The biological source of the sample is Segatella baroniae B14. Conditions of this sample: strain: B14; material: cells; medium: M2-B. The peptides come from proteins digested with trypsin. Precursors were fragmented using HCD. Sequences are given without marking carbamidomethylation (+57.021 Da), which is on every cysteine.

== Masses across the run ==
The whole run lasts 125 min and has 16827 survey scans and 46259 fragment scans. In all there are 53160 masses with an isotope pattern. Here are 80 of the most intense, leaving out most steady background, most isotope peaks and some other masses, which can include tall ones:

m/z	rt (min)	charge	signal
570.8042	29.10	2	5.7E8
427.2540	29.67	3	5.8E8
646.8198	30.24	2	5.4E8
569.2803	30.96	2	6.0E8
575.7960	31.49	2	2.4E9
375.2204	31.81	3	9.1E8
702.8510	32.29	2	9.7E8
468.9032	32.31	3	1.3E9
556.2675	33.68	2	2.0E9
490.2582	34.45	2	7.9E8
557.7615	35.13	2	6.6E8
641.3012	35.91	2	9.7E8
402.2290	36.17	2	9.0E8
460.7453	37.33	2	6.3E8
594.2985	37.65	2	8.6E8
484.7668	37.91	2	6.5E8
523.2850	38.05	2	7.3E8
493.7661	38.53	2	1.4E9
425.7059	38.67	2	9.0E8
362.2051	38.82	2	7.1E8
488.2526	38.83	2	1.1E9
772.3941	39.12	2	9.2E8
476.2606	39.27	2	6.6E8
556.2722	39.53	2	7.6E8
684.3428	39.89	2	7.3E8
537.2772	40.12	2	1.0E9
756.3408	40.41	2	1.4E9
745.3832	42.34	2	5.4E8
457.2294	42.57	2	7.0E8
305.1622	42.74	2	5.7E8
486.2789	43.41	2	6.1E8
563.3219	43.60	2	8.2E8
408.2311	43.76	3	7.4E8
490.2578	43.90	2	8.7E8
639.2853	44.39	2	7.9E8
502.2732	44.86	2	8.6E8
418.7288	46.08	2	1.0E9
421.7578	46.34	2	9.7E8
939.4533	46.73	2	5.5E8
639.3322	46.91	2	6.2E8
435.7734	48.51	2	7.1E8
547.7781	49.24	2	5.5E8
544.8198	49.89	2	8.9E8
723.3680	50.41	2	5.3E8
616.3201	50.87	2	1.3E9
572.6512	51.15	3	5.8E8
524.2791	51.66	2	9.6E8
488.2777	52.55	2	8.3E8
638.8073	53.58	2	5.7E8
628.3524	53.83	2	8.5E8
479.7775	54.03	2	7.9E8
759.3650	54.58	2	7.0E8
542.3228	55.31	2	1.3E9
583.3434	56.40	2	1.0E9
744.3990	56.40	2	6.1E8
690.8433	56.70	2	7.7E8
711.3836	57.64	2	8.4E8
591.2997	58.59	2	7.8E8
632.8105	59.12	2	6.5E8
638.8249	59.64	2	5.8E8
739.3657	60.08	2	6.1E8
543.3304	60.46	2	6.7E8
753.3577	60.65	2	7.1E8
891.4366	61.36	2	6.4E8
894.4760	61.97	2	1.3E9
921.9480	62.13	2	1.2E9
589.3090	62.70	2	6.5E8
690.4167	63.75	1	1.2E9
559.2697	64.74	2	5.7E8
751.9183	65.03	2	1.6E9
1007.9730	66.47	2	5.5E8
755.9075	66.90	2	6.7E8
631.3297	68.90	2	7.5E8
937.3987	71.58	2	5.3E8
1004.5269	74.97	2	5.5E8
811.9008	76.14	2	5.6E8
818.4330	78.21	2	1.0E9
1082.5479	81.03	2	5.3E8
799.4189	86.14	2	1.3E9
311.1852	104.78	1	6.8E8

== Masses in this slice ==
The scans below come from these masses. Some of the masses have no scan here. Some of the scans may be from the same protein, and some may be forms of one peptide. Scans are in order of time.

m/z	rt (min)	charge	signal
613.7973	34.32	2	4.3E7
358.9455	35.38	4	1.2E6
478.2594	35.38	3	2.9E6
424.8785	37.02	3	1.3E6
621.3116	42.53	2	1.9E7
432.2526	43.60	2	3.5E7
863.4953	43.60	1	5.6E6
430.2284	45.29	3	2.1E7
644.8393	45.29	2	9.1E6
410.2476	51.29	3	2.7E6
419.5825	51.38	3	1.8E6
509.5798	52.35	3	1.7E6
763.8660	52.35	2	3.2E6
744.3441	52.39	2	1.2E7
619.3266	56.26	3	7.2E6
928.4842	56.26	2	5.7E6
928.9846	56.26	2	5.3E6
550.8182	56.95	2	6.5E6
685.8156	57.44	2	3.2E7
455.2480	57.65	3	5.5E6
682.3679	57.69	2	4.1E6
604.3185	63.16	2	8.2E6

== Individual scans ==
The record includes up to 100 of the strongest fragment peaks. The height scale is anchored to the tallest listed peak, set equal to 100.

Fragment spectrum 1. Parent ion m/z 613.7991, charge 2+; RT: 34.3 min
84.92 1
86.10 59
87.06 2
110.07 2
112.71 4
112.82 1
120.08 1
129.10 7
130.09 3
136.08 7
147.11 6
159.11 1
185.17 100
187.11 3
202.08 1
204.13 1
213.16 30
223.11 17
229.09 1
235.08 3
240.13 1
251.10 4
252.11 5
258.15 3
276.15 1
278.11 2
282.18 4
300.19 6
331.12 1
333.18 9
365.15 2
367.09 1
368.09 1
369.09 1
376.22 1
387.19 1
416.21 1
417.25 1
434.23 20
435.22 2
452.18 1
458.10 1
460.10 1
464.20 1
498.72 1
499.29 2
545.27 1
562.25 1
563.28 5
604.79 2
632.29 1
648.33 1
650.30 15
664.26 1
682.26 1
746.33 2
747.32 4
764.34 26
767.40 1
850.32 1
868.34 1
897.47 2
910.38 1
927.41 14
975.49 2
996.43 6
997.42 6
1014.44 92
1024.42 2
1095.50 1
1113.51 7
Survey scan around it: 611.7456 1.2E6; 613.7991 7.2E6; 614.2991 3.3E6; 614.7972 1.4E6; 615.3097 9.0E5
First choice: LVSYNSETGEK
Confidence: firm
Source protein: Dipeptidyl peptidase IV (PBR_2849, D8DT96, Segatella baroniae)
Fragment ions: 185.17 = a2, 1014.44 = y9, 86.10 = immonium L/I, 213.16 = b2, 764.34 = y7, 434.23 = y4, 223.11 = internal SY-CO, 650.30 = y6, 927.41 = y8, 333.18 = y3, 129.10 = y1-H2O, 136.08 = immonium Y, 1113.51 = y10, 300.19 = b3, 996.43 = y9-H2O, 147.11 = y1, 997.42 = y9-NH3, 747.32 = y7-NH3, 282.18 = b3-H2O, 251.10 = internal SY, 130.09 = y1-NH3, 258.15 = y2-H2O, 187.11 = internal VS, 746.33 = y7-H2O, 87.06 = immonium N, 365.15 = internal SYN, 604.79 = prec-H2O++, 278.11 = internal YN, 276.15 = y2, 202.08 = internal NS, 632.29 = y6-H2O, 1095.50 = y10-H2O, 452.18 = internal SYNS, 159.11 = internal VS-CO, 331.12 = internal NSE, 416.21 = y4-H2O, 498.72 = y9-H2O++, 464.20 = y8++, 910.38 = y8-NH3

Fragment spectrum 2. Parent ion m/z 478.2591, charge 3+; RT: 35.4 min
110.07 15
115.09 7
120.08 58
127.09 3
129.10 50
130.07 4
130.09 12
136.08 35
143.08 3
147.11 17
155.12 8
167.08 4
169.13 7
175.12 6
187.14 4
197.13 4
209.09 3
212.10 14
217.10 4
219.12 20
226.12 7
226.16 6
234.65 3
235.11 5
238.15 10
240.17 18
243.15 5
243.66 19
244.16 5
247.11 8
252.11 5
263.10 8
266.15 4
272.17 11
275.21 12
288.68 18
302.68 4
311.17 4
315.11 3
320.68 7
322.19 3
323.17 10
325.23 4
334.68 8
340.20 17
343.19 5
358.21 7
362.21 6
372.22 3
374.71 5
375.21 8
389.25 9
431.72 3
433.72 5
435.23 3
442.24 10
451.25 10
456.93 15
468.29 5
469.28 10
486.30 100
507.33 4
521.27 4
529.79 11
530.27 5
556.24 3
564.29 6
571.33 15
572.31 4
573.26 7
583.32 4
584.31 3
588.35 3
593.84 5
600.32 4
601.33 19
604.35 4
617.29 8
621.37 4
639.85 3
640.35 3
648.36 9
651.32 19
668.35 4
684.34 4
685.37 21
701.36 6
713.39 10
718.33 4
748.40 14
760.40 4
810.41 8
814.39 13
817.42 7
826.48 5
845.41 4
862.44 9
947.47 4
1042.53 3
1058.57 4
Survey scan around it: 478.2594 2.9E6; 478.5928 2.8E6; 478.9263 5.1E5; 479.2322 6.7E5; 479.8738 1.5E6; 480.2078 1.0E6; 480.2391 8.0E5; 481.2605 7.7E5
First choice: M[+15.9949]VKPVNFDPNKK
Confidence: firm
Source protein: Dipeptidyl peptidase IV (PBR_2849, D8DT96, Segatella baroniae)
Fragment ions: 486.30 = y4, 120.08 = immonium F, 129.10 = y1-H2O, 685.37 = b6, 219.12 = a2, 243.66 = y4++, 601.33 = y5, 340.20 = internal PNK, 147.11 = y1, 571.33 = b5, 456.93 = prec-CH4SO+++, 748.40 = y6, 212.10 = internal PN, 275.21 = y2, 130.09 = y1-NH3, 529.79 = y9++, 469.28 = y4-NH3, 862.44 = y7, 389.25 = y3, 263.10 = internal FD, 334.68 = b6-NH3++, 247.11 = b2, 375.21 = b3, 169.13 = internal PV-CO, 226.16 = internal KP, 468.29 = y4-H2O, 593.84 = y10++, 374.71 = y6++, 235.11 = internal FD-CO, 243.15 = internal NK, 343.19 = b6++, 668.35 = b6-NH3, 583.32 = y5-H2O, 197.13 = internal PV, 507.33 = b5-CH4SO, 845.41 = y7-NH3, 311.17 = internal PVN, 1058.57 = y9, 521.27 = y9-NH3++, 325.23 = internal VKP, 947.47 = b8, 584.31 = y5-NH3, 431.72 = y7++, 372.22 = y3-NH3

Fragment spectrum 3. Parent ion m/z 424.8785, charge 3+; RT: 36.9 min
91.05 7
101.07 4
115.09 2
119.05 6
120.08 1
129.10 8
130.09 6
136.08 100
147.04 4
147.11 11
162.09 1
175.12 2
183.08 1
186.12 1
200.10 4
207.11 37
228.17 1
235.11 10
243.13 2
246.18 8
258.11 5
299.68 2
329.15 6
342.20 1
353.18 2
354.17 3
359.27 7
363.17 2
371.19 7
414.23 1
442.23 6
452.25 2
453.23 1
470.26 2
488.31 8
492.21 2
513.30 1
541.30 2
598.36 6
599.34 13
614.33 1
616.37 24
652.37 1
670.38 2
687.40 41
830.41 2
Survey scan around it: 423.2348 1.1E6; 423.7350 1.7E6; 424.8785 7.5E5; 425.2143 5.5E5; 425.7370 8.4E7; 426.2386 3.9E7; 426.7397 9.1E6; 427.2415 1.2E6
First choice: AADGKTDLYYR
Confidence: good
Source protein: Dipeptidyl peptidase IV (PBR_2849, D8DT96, Segatella baroniae)
Fragment ions: 136.08 = immonium Y, 258.11 = b3, 830.41 = y6, 115.09 = a2, 175.12 = y1, 614.33 = y4
Looks chimeric with: YAQELVK (2+), giving 147.11 = y1, 235.11 = b2, 246.18 = y2, 359.27 = y3, 363.17 = b3, 488.31 = y4, 492.21 = b4, 616.37 = y5, 687.40 = y6

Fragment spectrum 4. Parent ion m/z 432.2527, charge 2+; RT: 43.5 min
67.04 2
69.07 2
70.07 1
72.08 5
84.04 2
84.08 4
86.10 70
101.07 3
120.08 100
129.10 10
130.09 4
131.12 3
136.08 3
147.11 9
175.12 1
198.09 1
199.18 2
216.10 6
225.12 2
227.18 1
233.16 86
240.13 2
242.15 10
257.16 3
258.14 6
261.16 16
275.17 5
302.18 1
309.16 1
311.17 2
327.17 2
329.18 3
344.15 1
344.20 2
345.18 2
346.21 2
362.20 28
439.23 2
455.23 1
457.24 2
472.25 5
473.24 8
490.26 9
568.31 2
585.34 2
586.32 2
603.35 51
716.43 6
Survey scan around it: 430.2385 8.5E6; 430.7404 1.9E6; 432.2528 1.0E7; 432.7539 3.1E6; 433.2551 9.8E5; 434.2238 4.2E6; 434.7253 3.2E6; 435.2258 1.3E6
First choice: FILQSQK
Confidence: firm
Source protein: Dipeptidyl peptidase IV (PBR_2849, D8DT96, Segatella baroniae)
Fragment ions: 120.08 = immonium F, 233.16 = a2, 86.10 = immonium L/I, 603.35 = y5, 362.20 = y3, 261.16 = b2, 242.15 = internal LQ, 129.10 = y1-H2O, 490.26 = y4, 147.11 = y1, 473.24 = y4-NH3, 716.43 = y6, 258.14 = y2-NH3, 216.10 = internal QS, 275.17 = y2, 472.25 = y4-H2O, 84.08 = immonium K-NH3, 130.09 = y1-NH3, 257.16 = y2-H2O, 101.07 = immonium Q, 329.18 = internal LQS, 585.34 = y5-H2O, 586.32 = y5-NH3, 199.18 = internal IL-CO, 457.24 = internal LQSQ, 84.04 = immonium Q-NH3, 311.17 = internal LQS-H2O, 345.18 = y3-NH3, 302.18 = y5++, 198.09 = internal QS-H2O, 227.18 = internal IL

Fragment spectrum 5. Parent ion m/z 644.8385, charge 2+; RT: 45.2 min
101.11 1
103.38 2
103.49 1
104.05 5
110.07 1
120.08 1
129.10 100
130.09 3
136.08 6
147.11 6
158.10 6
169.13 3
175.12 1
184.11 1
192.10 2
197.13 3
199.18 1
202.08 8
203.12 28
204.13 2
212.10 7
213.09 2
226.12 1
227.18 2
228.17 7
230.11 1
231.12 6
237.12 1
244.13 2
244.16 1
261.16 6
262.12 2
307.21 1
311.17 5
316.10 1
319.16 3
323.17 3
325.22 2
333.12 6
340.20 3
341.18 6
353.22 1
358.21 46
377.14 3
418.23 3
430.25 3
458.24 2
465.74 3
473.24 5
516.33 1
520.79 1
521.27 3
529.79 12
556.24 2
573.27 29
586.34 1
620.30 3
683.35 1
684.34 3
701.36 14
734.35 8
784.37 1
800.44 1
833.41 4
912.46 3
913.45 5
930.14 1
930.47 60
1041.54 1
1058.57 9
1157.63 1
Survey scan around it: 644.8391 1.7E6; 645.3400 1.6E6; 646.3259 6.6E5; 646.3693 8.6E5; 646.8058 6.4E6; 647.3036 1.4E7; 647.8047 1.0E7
First choice: MVKPVNFDPNK
Confidence: firm
Source protein: Dipeptidyl peptidase IV (PBR_2849, D8DT96, Segatella baroniae)
Fragment ions: 129.10 = y1-H2O, 930.47 = y8, 358.21 = y3, 573.27 = internal PVNFD, 203.12 = a2, 529.79 = y9++, 1058.57 = y9, 734.35 = y6, 212.10 = internal PN, 228.17 = internal VK, 231.12 = b2, 147.11 = y1, 261.16 = y2, 341.18 = y3-NH3, 104.05 = immonium M, 473.24 = y4, 311.17 = internal PVN, 833.41 = y7, 169.13 = internal PV-CO, 340.20 = y3-H2O, 465.74 = y8++, 197.13 = internal PV, 620.30 = y5, 130.09 = y1-NH3, 521.27 = y9-NH3++, 377.14 = internal NFD, 912.46 = y8-H2O, 458.24 = internal PVNF, 325.22 = internal VKP, 262.12 = internal NF, 244.13 = y2-NH3, 213.09 = internal DP, 1157.63 = y10, 1041.54 = y9-NH3, 120.08 = immonium F, 184.11 = internal PN-CO, 101.11 = immonium K, 520.79 = y9-H2O++

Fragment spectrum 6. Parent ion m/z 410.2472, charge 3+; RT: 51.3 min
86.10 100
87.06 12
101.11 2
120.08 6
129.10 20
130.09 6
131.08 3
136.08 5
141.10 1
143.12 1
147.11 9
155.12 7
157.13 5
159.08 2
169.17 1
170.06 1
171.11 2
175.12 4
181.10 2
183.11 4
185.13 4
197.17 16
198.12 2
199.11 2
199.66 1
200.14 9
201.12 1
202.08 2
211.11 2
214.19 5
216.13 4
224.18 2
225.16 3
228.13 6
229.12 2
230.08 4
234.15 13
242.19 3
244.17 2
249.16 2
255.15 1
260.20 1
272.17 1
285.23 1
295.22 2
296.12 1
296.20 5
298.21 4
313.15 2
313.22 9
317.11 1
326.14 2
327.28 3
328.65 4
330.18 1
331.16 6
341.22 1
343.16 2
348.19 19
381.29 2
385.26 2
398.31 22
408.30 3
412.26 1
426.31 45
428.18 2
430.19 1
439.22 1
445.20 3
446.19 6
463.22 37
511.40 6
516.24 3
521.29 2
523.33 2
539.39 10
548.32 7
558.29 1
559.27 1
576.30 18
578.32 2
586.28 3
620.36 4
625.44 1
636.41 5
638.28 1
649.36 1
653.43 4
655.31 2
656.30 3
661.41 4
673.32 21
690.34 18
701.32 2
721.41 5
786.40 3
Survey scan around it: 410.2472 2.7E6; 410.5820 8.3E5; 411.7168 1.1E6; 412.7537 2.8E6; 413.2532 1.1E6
First choice: KIAIINIDNSK
Confidence: firm
Source protein: Dipeptidyl peptidase IV (PBR_2849, D8DT96, Segatella baroniae)
Fragment ions: 86.10 = immonium L/I, 426.31 = b4, 463.22 = y4, 398.31 = a4, 673.32 = y6-NH3, 129.10 = y1-H2O, 348.19 = y3, 690.34 = y6, 576.30 = y5, 234.15 = y2, 87.06 = immonium N, 539.39 = b5, 313.22 = b3, 147.11 = y1, 200.14 = internal IN-CO, 446.19 = y4-NH3, 511.40 = a5, 228.13 = internal IN, 331.16 = y3-NH3, 130.09 = y1-NH3, 296.20 = b3-NH3, 214.19 = a2, 157.13 = internal IA-CO, 636.41 = b6-NH3, 185.13 = internal IA, 653.43 = b6, 298.21 = internal IAI, 216.13 = y2-H2O, 230.08 = internal DN, 786.40 = y7-NH3, 445.20 = y4-H2O, 225.16 = b2-NH3, 242.19 = b2, 408.30 = b4-H2O, 224.18 = b2-H2O, 295.22 = b3-H2O, 101.11 = a1, 229.12 = internal ID, 343.16 = internal NID, 202.08 = internal NS, 317.11 = internal DNS, 625.44 = a6, 285.23 = a3, 330.18 = y3-H2O, 201.12 = internal ID-CO, 558.29 = y5-H2O, 341.22 = internal IIN, 559.27 = y5-NH3, 412.26 = internal AIIN, 430.19 = internal IDNS

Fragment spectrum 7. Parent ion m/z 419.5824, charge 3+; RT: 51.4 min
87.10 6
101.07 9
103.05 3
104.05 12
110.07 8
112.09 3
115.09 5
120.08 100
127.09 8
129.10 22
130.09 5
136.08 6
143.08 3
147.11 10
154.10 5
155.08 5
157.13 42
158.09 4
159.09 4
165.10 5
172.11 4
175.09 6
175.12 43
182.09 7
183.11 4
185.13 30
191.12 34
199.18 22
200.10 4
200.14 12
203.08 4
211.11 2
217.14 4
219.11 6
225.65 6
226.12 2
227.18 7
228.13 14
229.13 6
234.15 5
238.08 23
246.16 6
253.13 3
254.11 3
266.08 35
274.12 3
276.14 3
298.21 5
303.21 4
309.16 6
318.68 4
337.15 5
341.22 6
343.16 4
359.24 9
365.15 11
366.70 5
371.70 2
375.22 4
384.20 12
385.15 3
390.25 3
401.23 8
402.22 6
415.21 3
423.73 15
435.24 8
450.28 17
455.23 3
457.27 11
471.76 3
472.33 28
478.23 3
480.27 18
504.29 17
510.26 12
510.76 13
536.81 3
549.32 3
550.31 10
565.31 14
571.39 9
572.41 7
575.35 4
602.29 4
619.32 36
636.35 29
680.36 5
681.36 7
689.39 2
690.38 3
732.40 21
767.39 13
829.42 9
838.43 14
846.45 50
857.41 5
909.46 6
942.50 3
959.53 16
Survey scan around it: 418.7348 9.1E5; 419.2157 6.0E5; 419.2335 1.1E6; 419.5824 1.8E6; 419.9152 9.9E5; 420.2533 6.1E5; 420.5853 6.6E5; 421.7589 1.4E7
First choice: IAIINIDNSKR
Confidence: firm
Source protein: Dipeptidyl peptidase IV (PBR_2849, D8DT96, Segatella baroniae)
Fragment ions: 846.45 = y7, 175.12 = y1, 157.13 = a2, 619.32 = y5, 185.13 = b2, 732.40 = y6, 480.27 = y8++, 504.29 = y4, 959.53 = y8, 423.73 = y7++, 829.42 = y7-NH3, 341.22 = internal IIN, 298.21 = b3, 366.70 = y6++, 303.21 = y2, 158.09 = y1-NH3, 602.29 = y5-NH3, 343.16 = internal NID, 390.25 = y3, 942.50 = y8-NH3, 415.21 = y7-NH3++, 471.76 = y8-NH3++, 112.09 = immonium R-NH3, 536.81 = y9++

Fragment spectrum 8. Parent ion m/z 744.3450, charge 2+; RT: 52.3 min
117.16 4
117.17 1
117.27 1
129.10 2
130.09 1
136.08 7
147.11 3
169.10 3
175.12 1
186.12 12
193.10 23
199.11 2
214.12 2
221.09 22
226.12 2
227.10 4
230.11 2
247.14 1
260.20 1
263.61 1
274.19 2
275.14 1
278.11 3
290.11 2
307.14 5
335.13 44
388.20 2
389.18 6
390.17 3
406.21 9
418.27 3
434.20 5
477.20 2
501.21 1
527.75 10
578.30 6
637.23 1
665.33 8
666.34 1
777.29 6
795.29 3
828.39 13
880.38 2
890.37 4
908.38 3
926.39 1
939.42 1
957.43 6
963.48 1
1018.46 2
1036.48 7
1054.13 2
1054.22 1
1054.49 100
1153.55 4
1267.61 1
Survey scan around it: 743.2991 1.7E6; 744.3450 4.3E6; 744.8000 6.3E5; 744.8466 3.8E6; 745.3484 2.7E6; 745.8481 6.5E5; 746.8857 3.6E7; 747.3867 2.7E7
First choice: GYNVPEYSCGTLK
Confidence: firm
Source protein: Dipeptidyl peptidase IV (PBR_2849, D8DT96, Segatella baroniae)
Fragment ions: 1054.49 = y9, 335.13 = b3, 193.10 = a2, 221.09 = b2, 828.39 = y7, 186.12 = internal NV-CO, 527.75 = y9++, 406.21 = a4, 665.33 = y6, 136.08 = immonium Y, 1036.48 = y9-H2O, 957.43 = y8, 578.30 = y5, 307.14 = a3, 434.20 = b4, 227.10 = internal PE, 1153.55 = y10, 418.27 = y4, 278.11 = internal YN, 390.17 = internal PEY, 147.11 = y1, 214.12 = internal NV, 199.11 = internal PE-CO, 129.10 = y1-H2O, 477.20 = internal PEYS, 637.23 = internal PEYSC, 130.09 = y1-NH3, 939.42 = y8-H2O, 1267.61 = y11, 260.20 = y2

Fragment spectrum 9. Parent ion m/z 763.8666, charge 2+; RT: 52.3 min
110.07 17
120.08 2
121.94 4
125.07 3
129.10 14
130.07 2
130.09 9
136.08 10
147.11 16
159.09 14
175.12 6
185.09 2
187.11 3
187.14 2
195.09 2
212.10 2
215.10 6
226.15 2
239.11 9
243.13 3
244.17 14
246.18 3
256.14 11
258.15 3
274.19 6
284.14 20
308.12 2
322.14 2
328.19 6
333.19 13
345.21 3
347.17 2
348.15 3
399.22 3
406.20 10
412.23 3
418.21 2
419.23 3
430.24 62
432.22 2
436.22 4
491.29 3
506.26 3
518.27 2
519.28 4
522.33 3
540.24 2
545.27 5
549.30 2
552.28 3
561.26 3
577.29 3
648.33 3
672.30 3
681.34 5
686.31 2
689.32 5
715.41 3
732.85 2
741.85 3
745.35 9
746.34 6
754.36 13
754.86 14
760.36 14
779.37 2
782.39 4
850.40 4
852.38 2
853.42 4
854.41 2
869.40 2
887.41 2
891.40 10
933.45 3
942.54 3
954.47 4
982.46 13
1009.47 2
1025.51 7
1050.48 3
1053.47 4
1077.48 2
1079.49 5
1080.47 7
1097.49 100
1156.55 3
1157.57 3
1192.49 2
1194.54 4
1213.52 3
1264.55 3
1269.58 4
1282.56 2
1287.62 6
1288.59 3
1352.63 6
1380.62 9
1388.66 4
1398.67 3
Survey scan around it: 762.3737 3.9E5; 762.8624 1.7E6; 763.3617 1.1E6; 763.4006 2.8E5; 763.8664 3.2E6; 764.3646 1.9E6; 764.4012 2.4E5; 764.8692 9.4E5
First choice: RTPYYTAEDPWK
Confidence: firm
Source protein: Dipeptidyl peptidase IV (PBR_2849, D8DT96, Segatella baroniae)
Fragment ions: 1097.49 = b9, 430.24 = y3, 284.14 = internal PW, 147.11 = y1, 754.86 = prec-H2O++, 129.10 = y1-H2O, 159.09 = immonium W, 982.46 = b8, 333.19 = y2, 256.14 = internal PW-CO, 136.08 = immonium Y, 745.35 = y6, 130.09 = y1-NH3, 1380.62 = b11, 1080.47 = b9-NH3, 1352.63 = y11-H2O, 545.27 = y4, 1079.49 = b9-H2O, 681.34 = b5, 1269.58 = y10, 1194.54 = b10, 853.42 = b7, 782.39 = b6, 954.47 = a8, 412.23 = y3-H2O, 258.15 = b2, 1009.47 = y8, 418.21 = b7-H2O++, 540.24 = b9-H2O++, 518.27 = b4

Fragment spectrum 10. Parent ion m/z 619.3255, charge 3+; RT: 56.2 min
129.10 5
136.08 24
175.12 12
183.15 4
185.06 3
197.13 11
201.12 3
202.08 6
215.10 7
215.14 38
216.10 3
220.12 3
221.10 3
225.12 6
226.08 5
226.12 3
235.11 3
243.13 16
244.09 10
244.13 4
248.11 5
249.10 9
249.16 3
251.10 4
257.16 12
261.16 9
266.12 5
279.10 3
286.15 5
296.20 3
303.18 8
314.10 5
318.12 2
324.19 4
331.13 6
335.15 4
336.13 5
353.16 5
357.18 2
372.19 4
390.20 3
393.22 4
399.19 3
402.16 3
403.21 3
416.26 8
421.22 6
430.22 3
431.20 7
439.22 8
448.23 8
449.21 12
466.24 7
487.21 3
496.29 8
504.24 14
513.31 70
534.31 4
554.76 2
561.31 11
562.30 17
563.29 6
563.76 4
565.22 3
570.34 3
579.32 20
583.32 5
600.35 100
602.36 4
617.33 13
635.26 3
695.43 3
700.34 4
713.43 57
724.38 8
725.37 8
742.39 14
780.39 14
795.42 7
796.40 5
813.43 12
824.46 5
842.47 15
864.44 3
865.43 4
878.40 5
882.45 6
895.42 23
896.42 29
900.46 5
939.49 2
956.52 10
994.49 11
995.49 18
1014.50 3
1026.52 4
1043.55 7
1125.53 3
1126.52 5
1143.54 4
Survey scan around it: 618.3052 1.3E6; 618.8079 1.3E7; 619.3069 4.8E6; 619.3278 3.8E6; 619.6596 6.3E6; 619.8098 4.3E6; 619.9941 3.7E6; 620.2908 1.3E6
First choice: QHSIIYASNELSPIQR
Confidence: firm
Source protein: Dipeptidyl peptidase IV (PBR_2849, D8DT96, Segatella baroniae)
Fragment ions: 600.35 = y5, 513.31 = y4, 713.43 = y6, 136.08 = immonium Y, 579.32 = b5, 562.30 = b5-NH3, 842.47 = y7, 742.39 = b6, 449.21 = b4-NH3, 813.43 = b7, 175.12 = y1, 257.16 = y4++, 561.31 = b5-H2O, 244.09 = internal NE, 956.52 = y8, 249.10 = b2-NH3, 496.29 = y4-NH3, 303.18 = y2, 448.23 = b4-H2O, 724.38 = b6-H2O, 416.26 = y3, 725.37 = b6-NH3, 466.24 = b4, 1043.55 = y9, 795.42 = b7-H2O, 202.08 = internal SN, 331.13 = internal SNE, 882.45 = b8-H2O, 336.13 = b3-NH3, 353.16 = b3, 796.40 = b7-NH3, 824.46 = y7-H2O, 266.12 = b2, 286.15 = y2-NH3, 226.08 = internal NE-H2O, 583.32 = y5-NH3, 248.11 = b2-H2O, 1126.52 = b10-NH3, 900.46 = b8, 1143.54 = b10, 563.76 = b10-NH3++, 335.15 = b3-H2O, 1026.52 = y9-NH3, 1014.50 = b9, 216.10 = internal NE-CO, 235.11 = internal YA, 1125.53 = b10-H2O, 402.16 = internal ASNE, 201.12 = internal SI, 939.49 = y8-NH3, 357.18 = internal NEL
Looks chimeric with: ELVDYLNENK (2+), giving 243.13 = b2, 261.16 = y2, 390.20 = y3, 504.24 = y4, 617.33 = y5, 780.39 = y6, 895.42 = y7, 994.49 = y8

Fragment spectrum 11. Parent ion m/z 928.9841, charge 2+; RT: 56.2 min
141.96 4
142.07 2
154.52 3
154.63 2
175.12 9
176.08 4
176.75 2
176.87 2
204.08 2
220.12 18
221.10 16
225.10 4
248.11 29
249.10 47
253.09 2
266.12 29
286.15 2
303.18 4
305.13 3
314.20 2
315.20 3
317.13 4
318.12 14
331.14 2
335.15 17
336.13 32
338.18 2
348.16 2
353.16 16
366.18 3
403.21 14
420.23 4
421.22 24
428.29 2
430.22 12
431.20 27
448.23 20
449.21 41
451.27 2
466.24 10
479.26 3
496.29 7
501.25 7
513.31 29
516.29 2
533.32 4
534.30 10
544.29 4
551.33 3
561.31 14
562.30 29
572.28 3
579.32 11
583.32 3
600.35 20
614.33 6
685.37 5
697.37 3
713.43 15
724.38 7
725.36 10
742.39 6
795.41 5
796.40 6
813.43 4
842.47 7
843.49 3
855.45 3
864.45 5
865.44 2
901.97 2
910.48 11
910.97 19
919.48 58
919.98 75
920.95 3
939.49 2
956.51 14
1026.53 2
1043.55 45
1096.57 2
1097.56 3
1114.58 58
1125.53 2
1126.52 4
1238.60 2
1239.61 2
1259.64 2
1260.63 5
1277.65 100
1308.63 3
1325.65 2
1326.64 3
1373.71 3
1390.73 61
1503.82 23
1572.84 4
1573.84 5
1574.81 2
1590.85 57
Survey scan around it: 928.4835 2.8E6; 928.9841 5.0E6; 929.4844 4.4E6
First choice: QHSIIYASNELSPIQR via the M+1 peak
Confidence: firm
Source protein: Dipeptidyl peptidase IV (PBR_2849, D8DT96, Segatella baroniae)
Fragment ions: 1277.65 = y11, 919.98 = prec-NH3++, 1390.73 = y12, 919.48 = prec-H2O++, 1114.58 = y10, 1590.85 = y14, 249.10 = b2-NH3, 1043.55 = y9, 449.21 = b4-NH3, 336.13 = b3-NH3, 513.31 = y4, 562.30 = b5-NH3, 266.12 = b2, 248.11 = b2-H2O, 1503.82 = y13, 600.35 = y5, 448.23 = b4-H2O, 335.15 = b3-H2O, 353.16 = b3, 713.43 = y6, 561.31 = b5-H2O, 956.51 = y8, 579.32 = b5, 466.24 = b4, 725.36 = b6-NH3, 175.12 = y1, 842.47 = y7, 724.38 = b6-H2O, 496.29 = y4-NH3, 796.40 = b7-NH3, 742.39 = b6, 864.45 = y15++, 1260.63 = y11-H2O 13C, 1573.84 = y14-H2O 13C, 795.41 = b7-H2O, 225.10 = internal HS, 303.18 = y2, 1572.84 = y14-H2O, 1126.52 = b10-NH3, 813.43 = b7, 583.32 = y5-NH3, 1373.71 = y12-NH3, 551.33 = a5, 1097.56 = y10-NH3, 1326.64 = b12-NH3, 855.45 = y15-H2O++, 1259.64 = y11-H2O, 451.27 = internal HSII, 1325.65 = b12-H2O, 338.18 = internal HSI, 1125.53 = b10-H2O, 286.15 = y2-NH3, 1026.53 = y9-NH3, 939.49 = y8-NH3, 1096.57 = y10-H2O, 314.20 = internal SII

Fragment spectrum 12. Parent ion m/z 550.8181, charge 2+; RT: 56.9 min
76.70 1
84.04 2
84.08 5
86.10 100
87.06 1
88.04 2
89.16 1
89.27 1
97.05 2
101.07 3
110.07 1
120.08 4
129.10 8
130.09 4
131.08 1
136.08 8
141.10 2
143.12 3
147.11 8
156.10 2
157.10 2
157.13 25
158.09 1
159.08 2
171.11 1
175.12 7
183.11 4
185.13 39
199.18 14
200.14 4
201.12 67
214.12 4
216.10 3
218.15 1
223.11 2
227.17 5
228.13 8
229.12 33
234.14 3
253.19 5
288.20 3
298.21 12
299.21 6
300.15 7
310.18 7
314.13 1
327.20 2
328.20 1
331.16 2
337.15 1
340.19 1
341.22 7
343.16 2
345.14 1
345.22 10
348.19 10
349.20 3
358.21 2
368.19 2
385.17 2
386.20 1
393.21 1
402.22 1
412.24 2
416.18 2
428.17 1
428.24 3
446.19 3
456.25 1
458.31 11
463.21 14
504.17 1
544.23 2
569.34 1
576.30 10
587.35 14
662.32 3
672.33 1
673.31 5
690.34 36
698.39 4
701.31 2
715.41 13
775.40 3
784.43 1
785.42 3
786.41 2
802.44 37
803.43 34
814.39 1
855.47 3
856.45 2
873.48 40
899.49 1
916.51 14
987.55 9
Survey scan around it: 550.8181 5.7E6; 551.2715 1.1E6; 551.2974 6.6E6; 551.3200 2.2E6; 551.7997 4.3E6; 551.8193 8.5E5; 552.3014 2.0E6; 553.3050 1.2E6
Relative to scan 6, this peptide measures about 128.10 Da lighter. Recurring here: scan 6's y1, y2, y3, y4, y5 and y6. Shifted by that mass: that scan's b3 to 185.13 (b2 here), b4 to 298.21 (b3 here).
First choice: IAIINIDNSK
Confidence: firm
Source protein: Dipeptidyl peptidase IV (PBR_2849, D8DT96, Segatella baroniae)
Fragment ions: 86.10 = immonium L/I, 185.13 = b2, 690.34 = y6, 803.43 = y7, 157.13 = a2, 199.18 = internal II-CO, 916.51 = y8, 463.21 = y4, 298.21 = b3, 576.30 = y5, 348.19 = y3, 987.55 = y9, 129.10 = y1-H2O, 147.11 = y1, 228.13 = internal IN, 341.22 = internal IIN, 84.08 = immonium K-NH3, 227.17 = internal II, 673.31 = y6-NH3, 200.14 = internal IN-CO, 130.09 = y1-NH3, 446.19 = y4-NH3, 234.14 = y2, 785.42 = y7-H2O, 343.16 = internal NID, 331.16 = y3-NH3, 88.04 = immonium D, 393.21 = y7-H2O++, 456.25 = internal INID, 672.33 = y6-H2O, 402.22 = y7++, 87.06 = immonium N
Looks chimeric with: DLASQELGLR (2+), giving 175.12 = y1, 229.12 = b2, 288.20 = y2, 300.15 = b3, 345.22 = y3, 458.31 = y4, 587.35 = y5, 715.41 = y6, 802.44 = y7, 814.39 = b8, 873.48 = y8

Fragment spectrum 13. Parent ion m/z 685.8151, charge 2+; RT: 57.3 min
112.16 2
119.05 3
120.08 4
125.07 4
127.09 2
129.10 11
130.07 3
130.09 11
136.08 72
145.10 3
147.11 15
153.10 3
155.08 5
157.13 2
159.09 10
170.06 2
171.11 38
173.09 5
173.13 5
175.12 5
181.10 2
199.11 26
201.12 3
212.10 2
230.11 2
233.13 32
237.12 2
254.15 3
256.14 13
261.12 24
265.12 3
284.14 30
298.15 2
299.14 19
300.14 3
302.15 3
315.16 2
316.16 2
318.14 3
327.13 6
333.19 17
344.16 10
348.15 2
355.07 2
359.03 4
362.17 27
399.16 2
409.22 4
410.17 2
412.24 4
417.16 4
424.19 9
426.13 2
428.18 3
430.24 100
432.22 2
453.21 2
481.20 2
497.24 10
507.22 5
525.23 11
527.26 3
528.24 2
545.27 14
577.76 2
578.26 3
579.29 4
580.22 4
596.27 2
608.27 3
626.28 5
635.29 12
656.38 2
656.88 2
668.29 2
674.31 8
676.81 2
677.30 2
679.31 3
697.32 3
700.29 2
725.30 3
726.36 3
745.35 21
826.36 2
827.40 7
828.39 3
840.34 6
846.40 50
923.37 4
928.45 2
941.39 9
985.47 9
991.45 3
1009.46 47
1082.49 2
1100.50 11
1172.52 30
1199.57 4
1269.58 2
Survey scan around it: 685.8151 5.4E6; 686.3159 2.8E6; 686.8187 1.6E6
Compared with scan 9, the neutral mass is about 156.10 Da lighter. Recurring here: scan 9's y1, y2, y3, y4, y6, y8 and y10. Moved by the same mass: that scan's b4 to 362.17 (b3 here), b5 to 525.23 (b4 here), b6 to 626.28 (b5 here), b7 to 697.32 (b6 here), b8 to 826.36 (b7 here).
First choice: TPYYTAEDPWK
Confidence: firm
Source protein: Dipeptidyl peptidase IV (PBR_2849, D8DT96, Segatella baroniae)
Fragment ions: 430.24 = y3, 136.08 = immonium Y, 846.40 = y7, 1009.46 = y8, 171.11 = a2, 233.13 = internal PY-CO, 284.14 = internal PW, 1172.52 = y9, 362.17 = b3, 199.11 = b2, 261.12 = internal PY, 745.35 = y6, 299.14 = internal YY-CO, 333.19 = y2, 147.11 = y1, 545.27 = y4, 256.14 = internal PW-CO, 635.29 = y10++, 129.10 = y1-H2O, 130.09 = y1-NH3, 525.23 = b4, 344.16 = b3-H2O, 497.24 = a4, 159.09 = immonium W, 424.19 = internal PYY, 941.39 = b8, 674.31 = y5, 327.13 = internal YY, 155.08 = internal TA-H2O, 507.22 = b4-H2O, 173.09 = internal TA, 626.28 = b5, 412.24 = y3-H2O, 417.16 = internal TAED, 923.37 = b8-H2O, 265.12 = internal YT, 991.45 = y8-H2O, 428.18 = internal YYT, 527.26 = y4-H2O, 145.10 = internal TA-CO, 679.31 = b6-H2O, 828.39 = y7-H2O, 608.27 = b5-H2O, 697.32 = b6, 181.10 = b2-H2O, 826.36 = b7, 1269.58 = y10, 596.27 = internal PYYTA, 316.16 = y2-NH3, 677.30 = prec-NH3++, 676.81 = prec-H2O++, 410.17 = internal YYT-H2O, 237.12 = internal YT-CO, 528.24 = y4-NH3, 577.76 = y9-H2O++

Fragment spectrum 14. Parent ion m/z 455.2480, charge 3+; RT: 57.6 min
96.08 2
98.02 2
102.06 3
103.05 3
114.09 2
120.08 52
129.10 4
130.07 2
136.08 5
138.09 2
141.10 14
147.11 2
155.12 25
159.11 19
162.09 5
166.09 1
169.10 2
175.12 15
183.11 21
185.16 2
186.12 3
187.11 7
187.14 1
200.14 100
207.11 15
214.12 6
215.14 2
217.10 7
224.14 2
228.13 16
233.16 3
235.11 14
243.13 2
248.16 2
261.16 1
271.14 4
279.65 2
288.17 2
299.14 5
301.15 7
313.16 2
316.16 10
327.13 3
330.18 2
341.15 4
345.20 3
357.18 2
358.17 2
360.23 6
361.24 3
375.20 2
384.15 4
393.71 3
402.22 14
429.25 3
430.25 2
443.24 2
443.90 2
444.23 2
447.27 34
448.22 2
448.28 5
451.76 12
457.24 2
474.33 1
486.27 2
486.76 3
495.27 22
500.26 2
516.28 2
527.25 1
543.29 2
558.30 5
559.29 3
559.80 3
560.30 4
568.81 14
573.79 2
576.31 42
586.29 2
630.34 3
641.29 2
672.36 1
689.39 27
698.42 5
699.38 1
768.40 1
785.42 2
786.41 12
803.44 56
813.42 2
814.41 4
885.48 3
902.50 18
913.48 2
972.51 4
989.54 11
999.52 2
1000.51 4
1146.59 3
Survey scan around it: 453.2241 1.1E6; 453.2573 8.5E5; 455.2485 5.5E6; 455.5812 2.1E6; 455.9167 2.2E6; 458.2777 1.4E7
First choice: NIFSVNLESGKR
Confidence: firm
Source protein: Dipeptidyl peptidase IV (PBR_2849, D8DT96, Segatella baroniae)
Fragment ions: 200.14 = a2, 803.44 = y7, 120.08 = immonium F, 576.31 = y5, 447.27 = y4, 689.39 = y6, 495.27 = y9++, 159.11 = internal SV-CO, 902.50 = y8, 228.13 = b2, 207.11 = internal FS-CO, 175.12 = y1, 235.11 = internal FS, 568.81 = y10++, 402.22 = y7++, 786.41 = y7-NH3, 451.76 = y8++, 989.54 = y9, 301.15 = internal SVN, 217.10 = internal FS-H2O, 187.11 = internal SV, 360.23 = y3, 214.12 = internal VN, 558.30 = y5-H2O, 972.51 = y9-NH3, 560.30 = y10-NH3++, 102.06 = immonium E, 885.48 = y8-NH3, 393.71 = y7-NH3++, 559.80 = y10-H2O++, 345.20 = y6++, 486.76 = y9-NH3++, 233.16 = internal IF-CO, 186.12 = internal GK, 224.14 = y4++, 375.20 = b3, 448.22 = internal FSVN, 443.24 = y8-NH3++, 358.17 = b3-NH3, 486.27 = y9-H2O++, 357.18 = internal NLE, 444.23 = b4-H2O, 243.13 = internal LE, 785.42 = y7-H2O, 215.14 = internal LE-CO, 543.29 = b5-H2O, 279.65 = y5-H2O++, 169.10 = internal SV-H2O, 672.36 = y6-NH3, 261.16 = internal IF

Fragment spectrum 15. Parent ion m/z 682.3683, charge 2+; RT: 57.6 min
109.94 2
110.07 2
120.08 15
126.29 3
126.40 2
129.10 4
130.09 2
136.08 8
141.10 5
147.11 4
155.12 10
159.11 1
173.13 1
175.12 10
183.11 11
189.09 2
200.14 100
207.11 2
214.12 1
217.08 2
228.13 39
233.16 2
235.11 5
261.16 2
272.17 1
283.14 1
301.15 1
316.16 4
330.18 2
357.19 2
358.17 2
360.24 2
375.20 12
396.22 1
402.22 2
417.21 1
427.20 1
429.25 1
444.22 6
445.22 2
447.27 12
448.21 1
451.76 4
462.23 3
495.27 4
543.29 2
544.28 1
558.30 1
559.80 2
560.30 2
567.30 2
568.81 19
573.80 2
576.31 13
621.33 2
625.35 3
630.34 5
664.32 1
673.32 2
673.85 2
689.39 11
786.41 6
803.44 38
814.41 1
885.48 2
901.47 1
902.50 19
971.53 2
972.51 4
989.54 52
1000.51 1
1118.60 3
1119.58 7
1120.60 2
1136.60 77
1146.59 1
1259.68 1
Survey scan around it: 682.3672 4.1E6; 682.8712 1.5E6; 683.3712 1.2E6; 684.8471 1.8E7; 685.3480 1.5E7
The same neutral mass as scan 14, in a different charge state and at about the same time. Shared peaks include scan 14's y6, y7, y7++, y8, y8++, y9, y9++ and y10++.
First choice: NIFSVNLESGKR
Confidence: firm
Source protein: Dipeptidyl peptidase IV (PBR_2849, D8DT96, Segatella baroniae)
Fragment ions: 200.14 = a2, 1136.60 = y10, 989.54 = y9, 228.13 = b2, 803.44 = y7, 902.50 = y8, 568.81 = y10++, 120.08 = immonium F, 576.31 = y5, 375.20 = b3, 447.27 = y4, 689.39 = y6, 175.12 = y1, 1119.58 = y10-NH3, 444.22 = b4-H2O, 786.41 = y7-NH3, 235.11 = internal FS, 495.27 = y9++, 972.51 = y9-NH3, 451.76 = y8++, 462.23 = b4, 1118.60 = y10-H2O, 625.35 = y11++, 358.17 = b3-NH3, 543.29 = b5-H2O, 207.11 = internal FS-CO, 560.30 = y10-NH3++, 360.24 = y3, 357.19 = b3-H2O, 402.22 = y7++, 885.48 = y8-NH3, 559.80 = y10-H2O++, 233.16 = internal IF-CO, 971.53 = y9-H2O, 261.16 = internal IF, 544.28 = b5-NH3, 301.15 = internal SVN, 214.12 = internal VN, 558.30 = y5-H2O, 283.14 = internal SVN-H2O

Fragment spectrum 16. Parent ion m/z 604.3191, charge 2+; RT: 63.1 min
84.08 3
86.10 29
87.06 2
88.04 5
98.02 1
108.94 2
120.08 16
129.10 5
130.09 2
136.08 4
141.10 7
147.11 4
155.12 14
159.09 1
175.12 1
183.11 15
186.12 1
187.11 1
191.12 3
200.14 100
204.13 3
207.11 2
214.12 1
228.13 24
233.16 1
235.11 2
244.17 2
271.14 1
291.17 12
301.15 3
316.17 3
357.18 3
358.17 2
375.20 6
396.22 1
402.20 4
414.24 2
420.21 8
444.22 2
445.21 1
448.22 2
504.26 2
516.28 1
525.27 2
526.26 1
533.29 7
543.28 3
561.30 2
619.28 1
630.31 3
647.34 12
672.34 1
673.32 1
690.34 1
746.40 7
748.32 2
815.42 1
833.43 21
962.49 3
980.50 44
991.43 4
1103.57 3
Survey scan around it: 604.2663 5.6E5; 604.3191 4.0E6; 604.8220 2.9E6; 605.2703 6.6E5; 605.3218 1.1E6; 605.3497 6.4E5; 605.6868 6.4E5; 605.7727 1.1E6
Against scan 15, this peptide measures about 156.10 Da lighter. The peaks in common include scan 15's b2 and b3. Moved by the same mass: scan 15's y3 to 204.13 (y2 here), y4 to 291.17 (y3 here), y5 to 420.21 (y4 here), y6 to 533.29 (y5 here), y7 to 647.34 (y6 here).
First choice: NIFSVNLESGK
Confidence: firm
Source protein: Dipeptidyl peptidase IV (PBR_2849, D8DT96, Segatella baroniae)
Fragment ions: 200.14 = a2, 980.50 = y9, 86.10 = immonium L/I, 228.13 = b2, 833.43 = y8, 120.08 = immonium F, 291.17 = y3, 647.34 = y6, 420.21 = y4, 746.40 = y7, 533.29 = y5, 375.20 = b3, 129.10 = y1-H2O, 402.20 = y4-H2O, 147.11 = y1, 962.49 = y9-H2O, 301.15 = internal SVN, 84.08 = immonium K-NH3, 204.13 = y2, 630.31 = y6-NH3, 357.18 = internal NLE, 235.11 = internal FS, 448.22 = internal FSVN, 87.06 = a1, 444.22 = b4-H2O, 414.24 = internal SVNL, 358.17 = b3-NH3, 207.11 = internal FS-CO, 561.30 = b5, 130.09 = y1-NH3, 214.12 = internal VN, 445.21 = b4-NH3, 187.11 = y2-NH3, 186.12 = y2-H2O, 815.42 = y8-H2O

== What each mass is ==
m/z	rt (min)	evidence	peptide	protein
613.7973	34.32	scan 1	LVSYNSETGEK	Dipeptidyl peptidase IV (D8DT96)
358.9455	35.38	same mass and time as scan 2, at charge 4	M[+15.9949]VKPVNFDPNKK	Dipeptidyl peptidase IV (D8DT96)
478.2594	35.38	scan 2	M[+15.9949]VKPVNFDPNKK	Dipeptidyl peptidase IV (D8DT96)
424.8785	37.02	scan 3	AADGKTDLYYR	Dipeptidyl peptidase IV (D8DT96)
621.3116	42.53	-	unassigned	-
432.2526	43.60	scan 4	FILQSQK	Dipeptidyl peptidase IV (D8DT96)
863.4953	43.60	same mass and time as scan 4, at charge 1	FILQSQK	Dipeptidyl peptidase IV (D8DT96)
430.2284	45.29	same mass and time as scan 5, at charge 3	MVKPVNFDPNK	Dipeptidyl peptidase IV (D8DT96)
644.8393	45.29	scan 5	MVKPVNFDPNK	Dipeptidyl peptidase IV (D8DT96)
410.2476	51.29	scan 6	KIAIINIDNSK	Dipeptidyl peptidase IV (D8DT96)
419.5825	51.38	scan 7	IAIINIDNSKR	Dipeptidyl peptidase IV (D8DT96)
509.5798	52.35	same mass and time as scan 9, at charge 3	RTPYYTAEDPWK	Dipeptidyl peptidase IV (D8DT96)
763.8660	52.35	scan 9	RTPYYTAEDPWK	Dipeptidyl peptidase IV (D8DT96)
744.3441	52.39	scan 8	GYNVPEYSCGTLK	Dipeptidyl peptidase IV (D8DT96)
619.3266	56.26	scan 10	QHSIIYASNELSPIQR	Dipeptidyl peptidase IV (D8DT96)
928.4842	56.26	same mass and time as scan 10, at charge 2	QHSIIYASNELSPIQR	Dipeptidyl peptidase IV (D8DT96)
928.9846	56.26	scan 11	QHSIIYASNELSPIQR via the M+1 peak	Dipeptidyl peptidase IV (D8DT96)
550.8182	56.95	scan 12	IAIINIDNSK	Dipeptidyl peptidase IV (D8DT96)
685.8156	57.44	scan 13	TPYYTAEDPWK	Dipeptidyl peptidase IV (D8DT96)
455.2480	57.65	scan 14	NIFSVNLESGKR	Dipeptidyl peptidase IV (D8DT96)
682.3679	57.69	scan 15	NIFSVNLESGKR	Dipeptidyl peptidase IV (D8DT96)
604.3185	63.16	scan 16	NIFSVNLESGK	Dipeptidyl peptidase IV (D8DT96)

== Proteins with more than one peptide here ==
- Scans 1, 2, 3, 4, 5, 6, 7, 8, 9, 10, 11, 12, 13, 14, 15 and 16: 14 peptides of Dipeptidyl peptidase IV (PBR_2849, D8DT96, Segatella baroniae). These scans cover residues 274-284, 313-319, 355-382 and 416-474 of its 697 residues.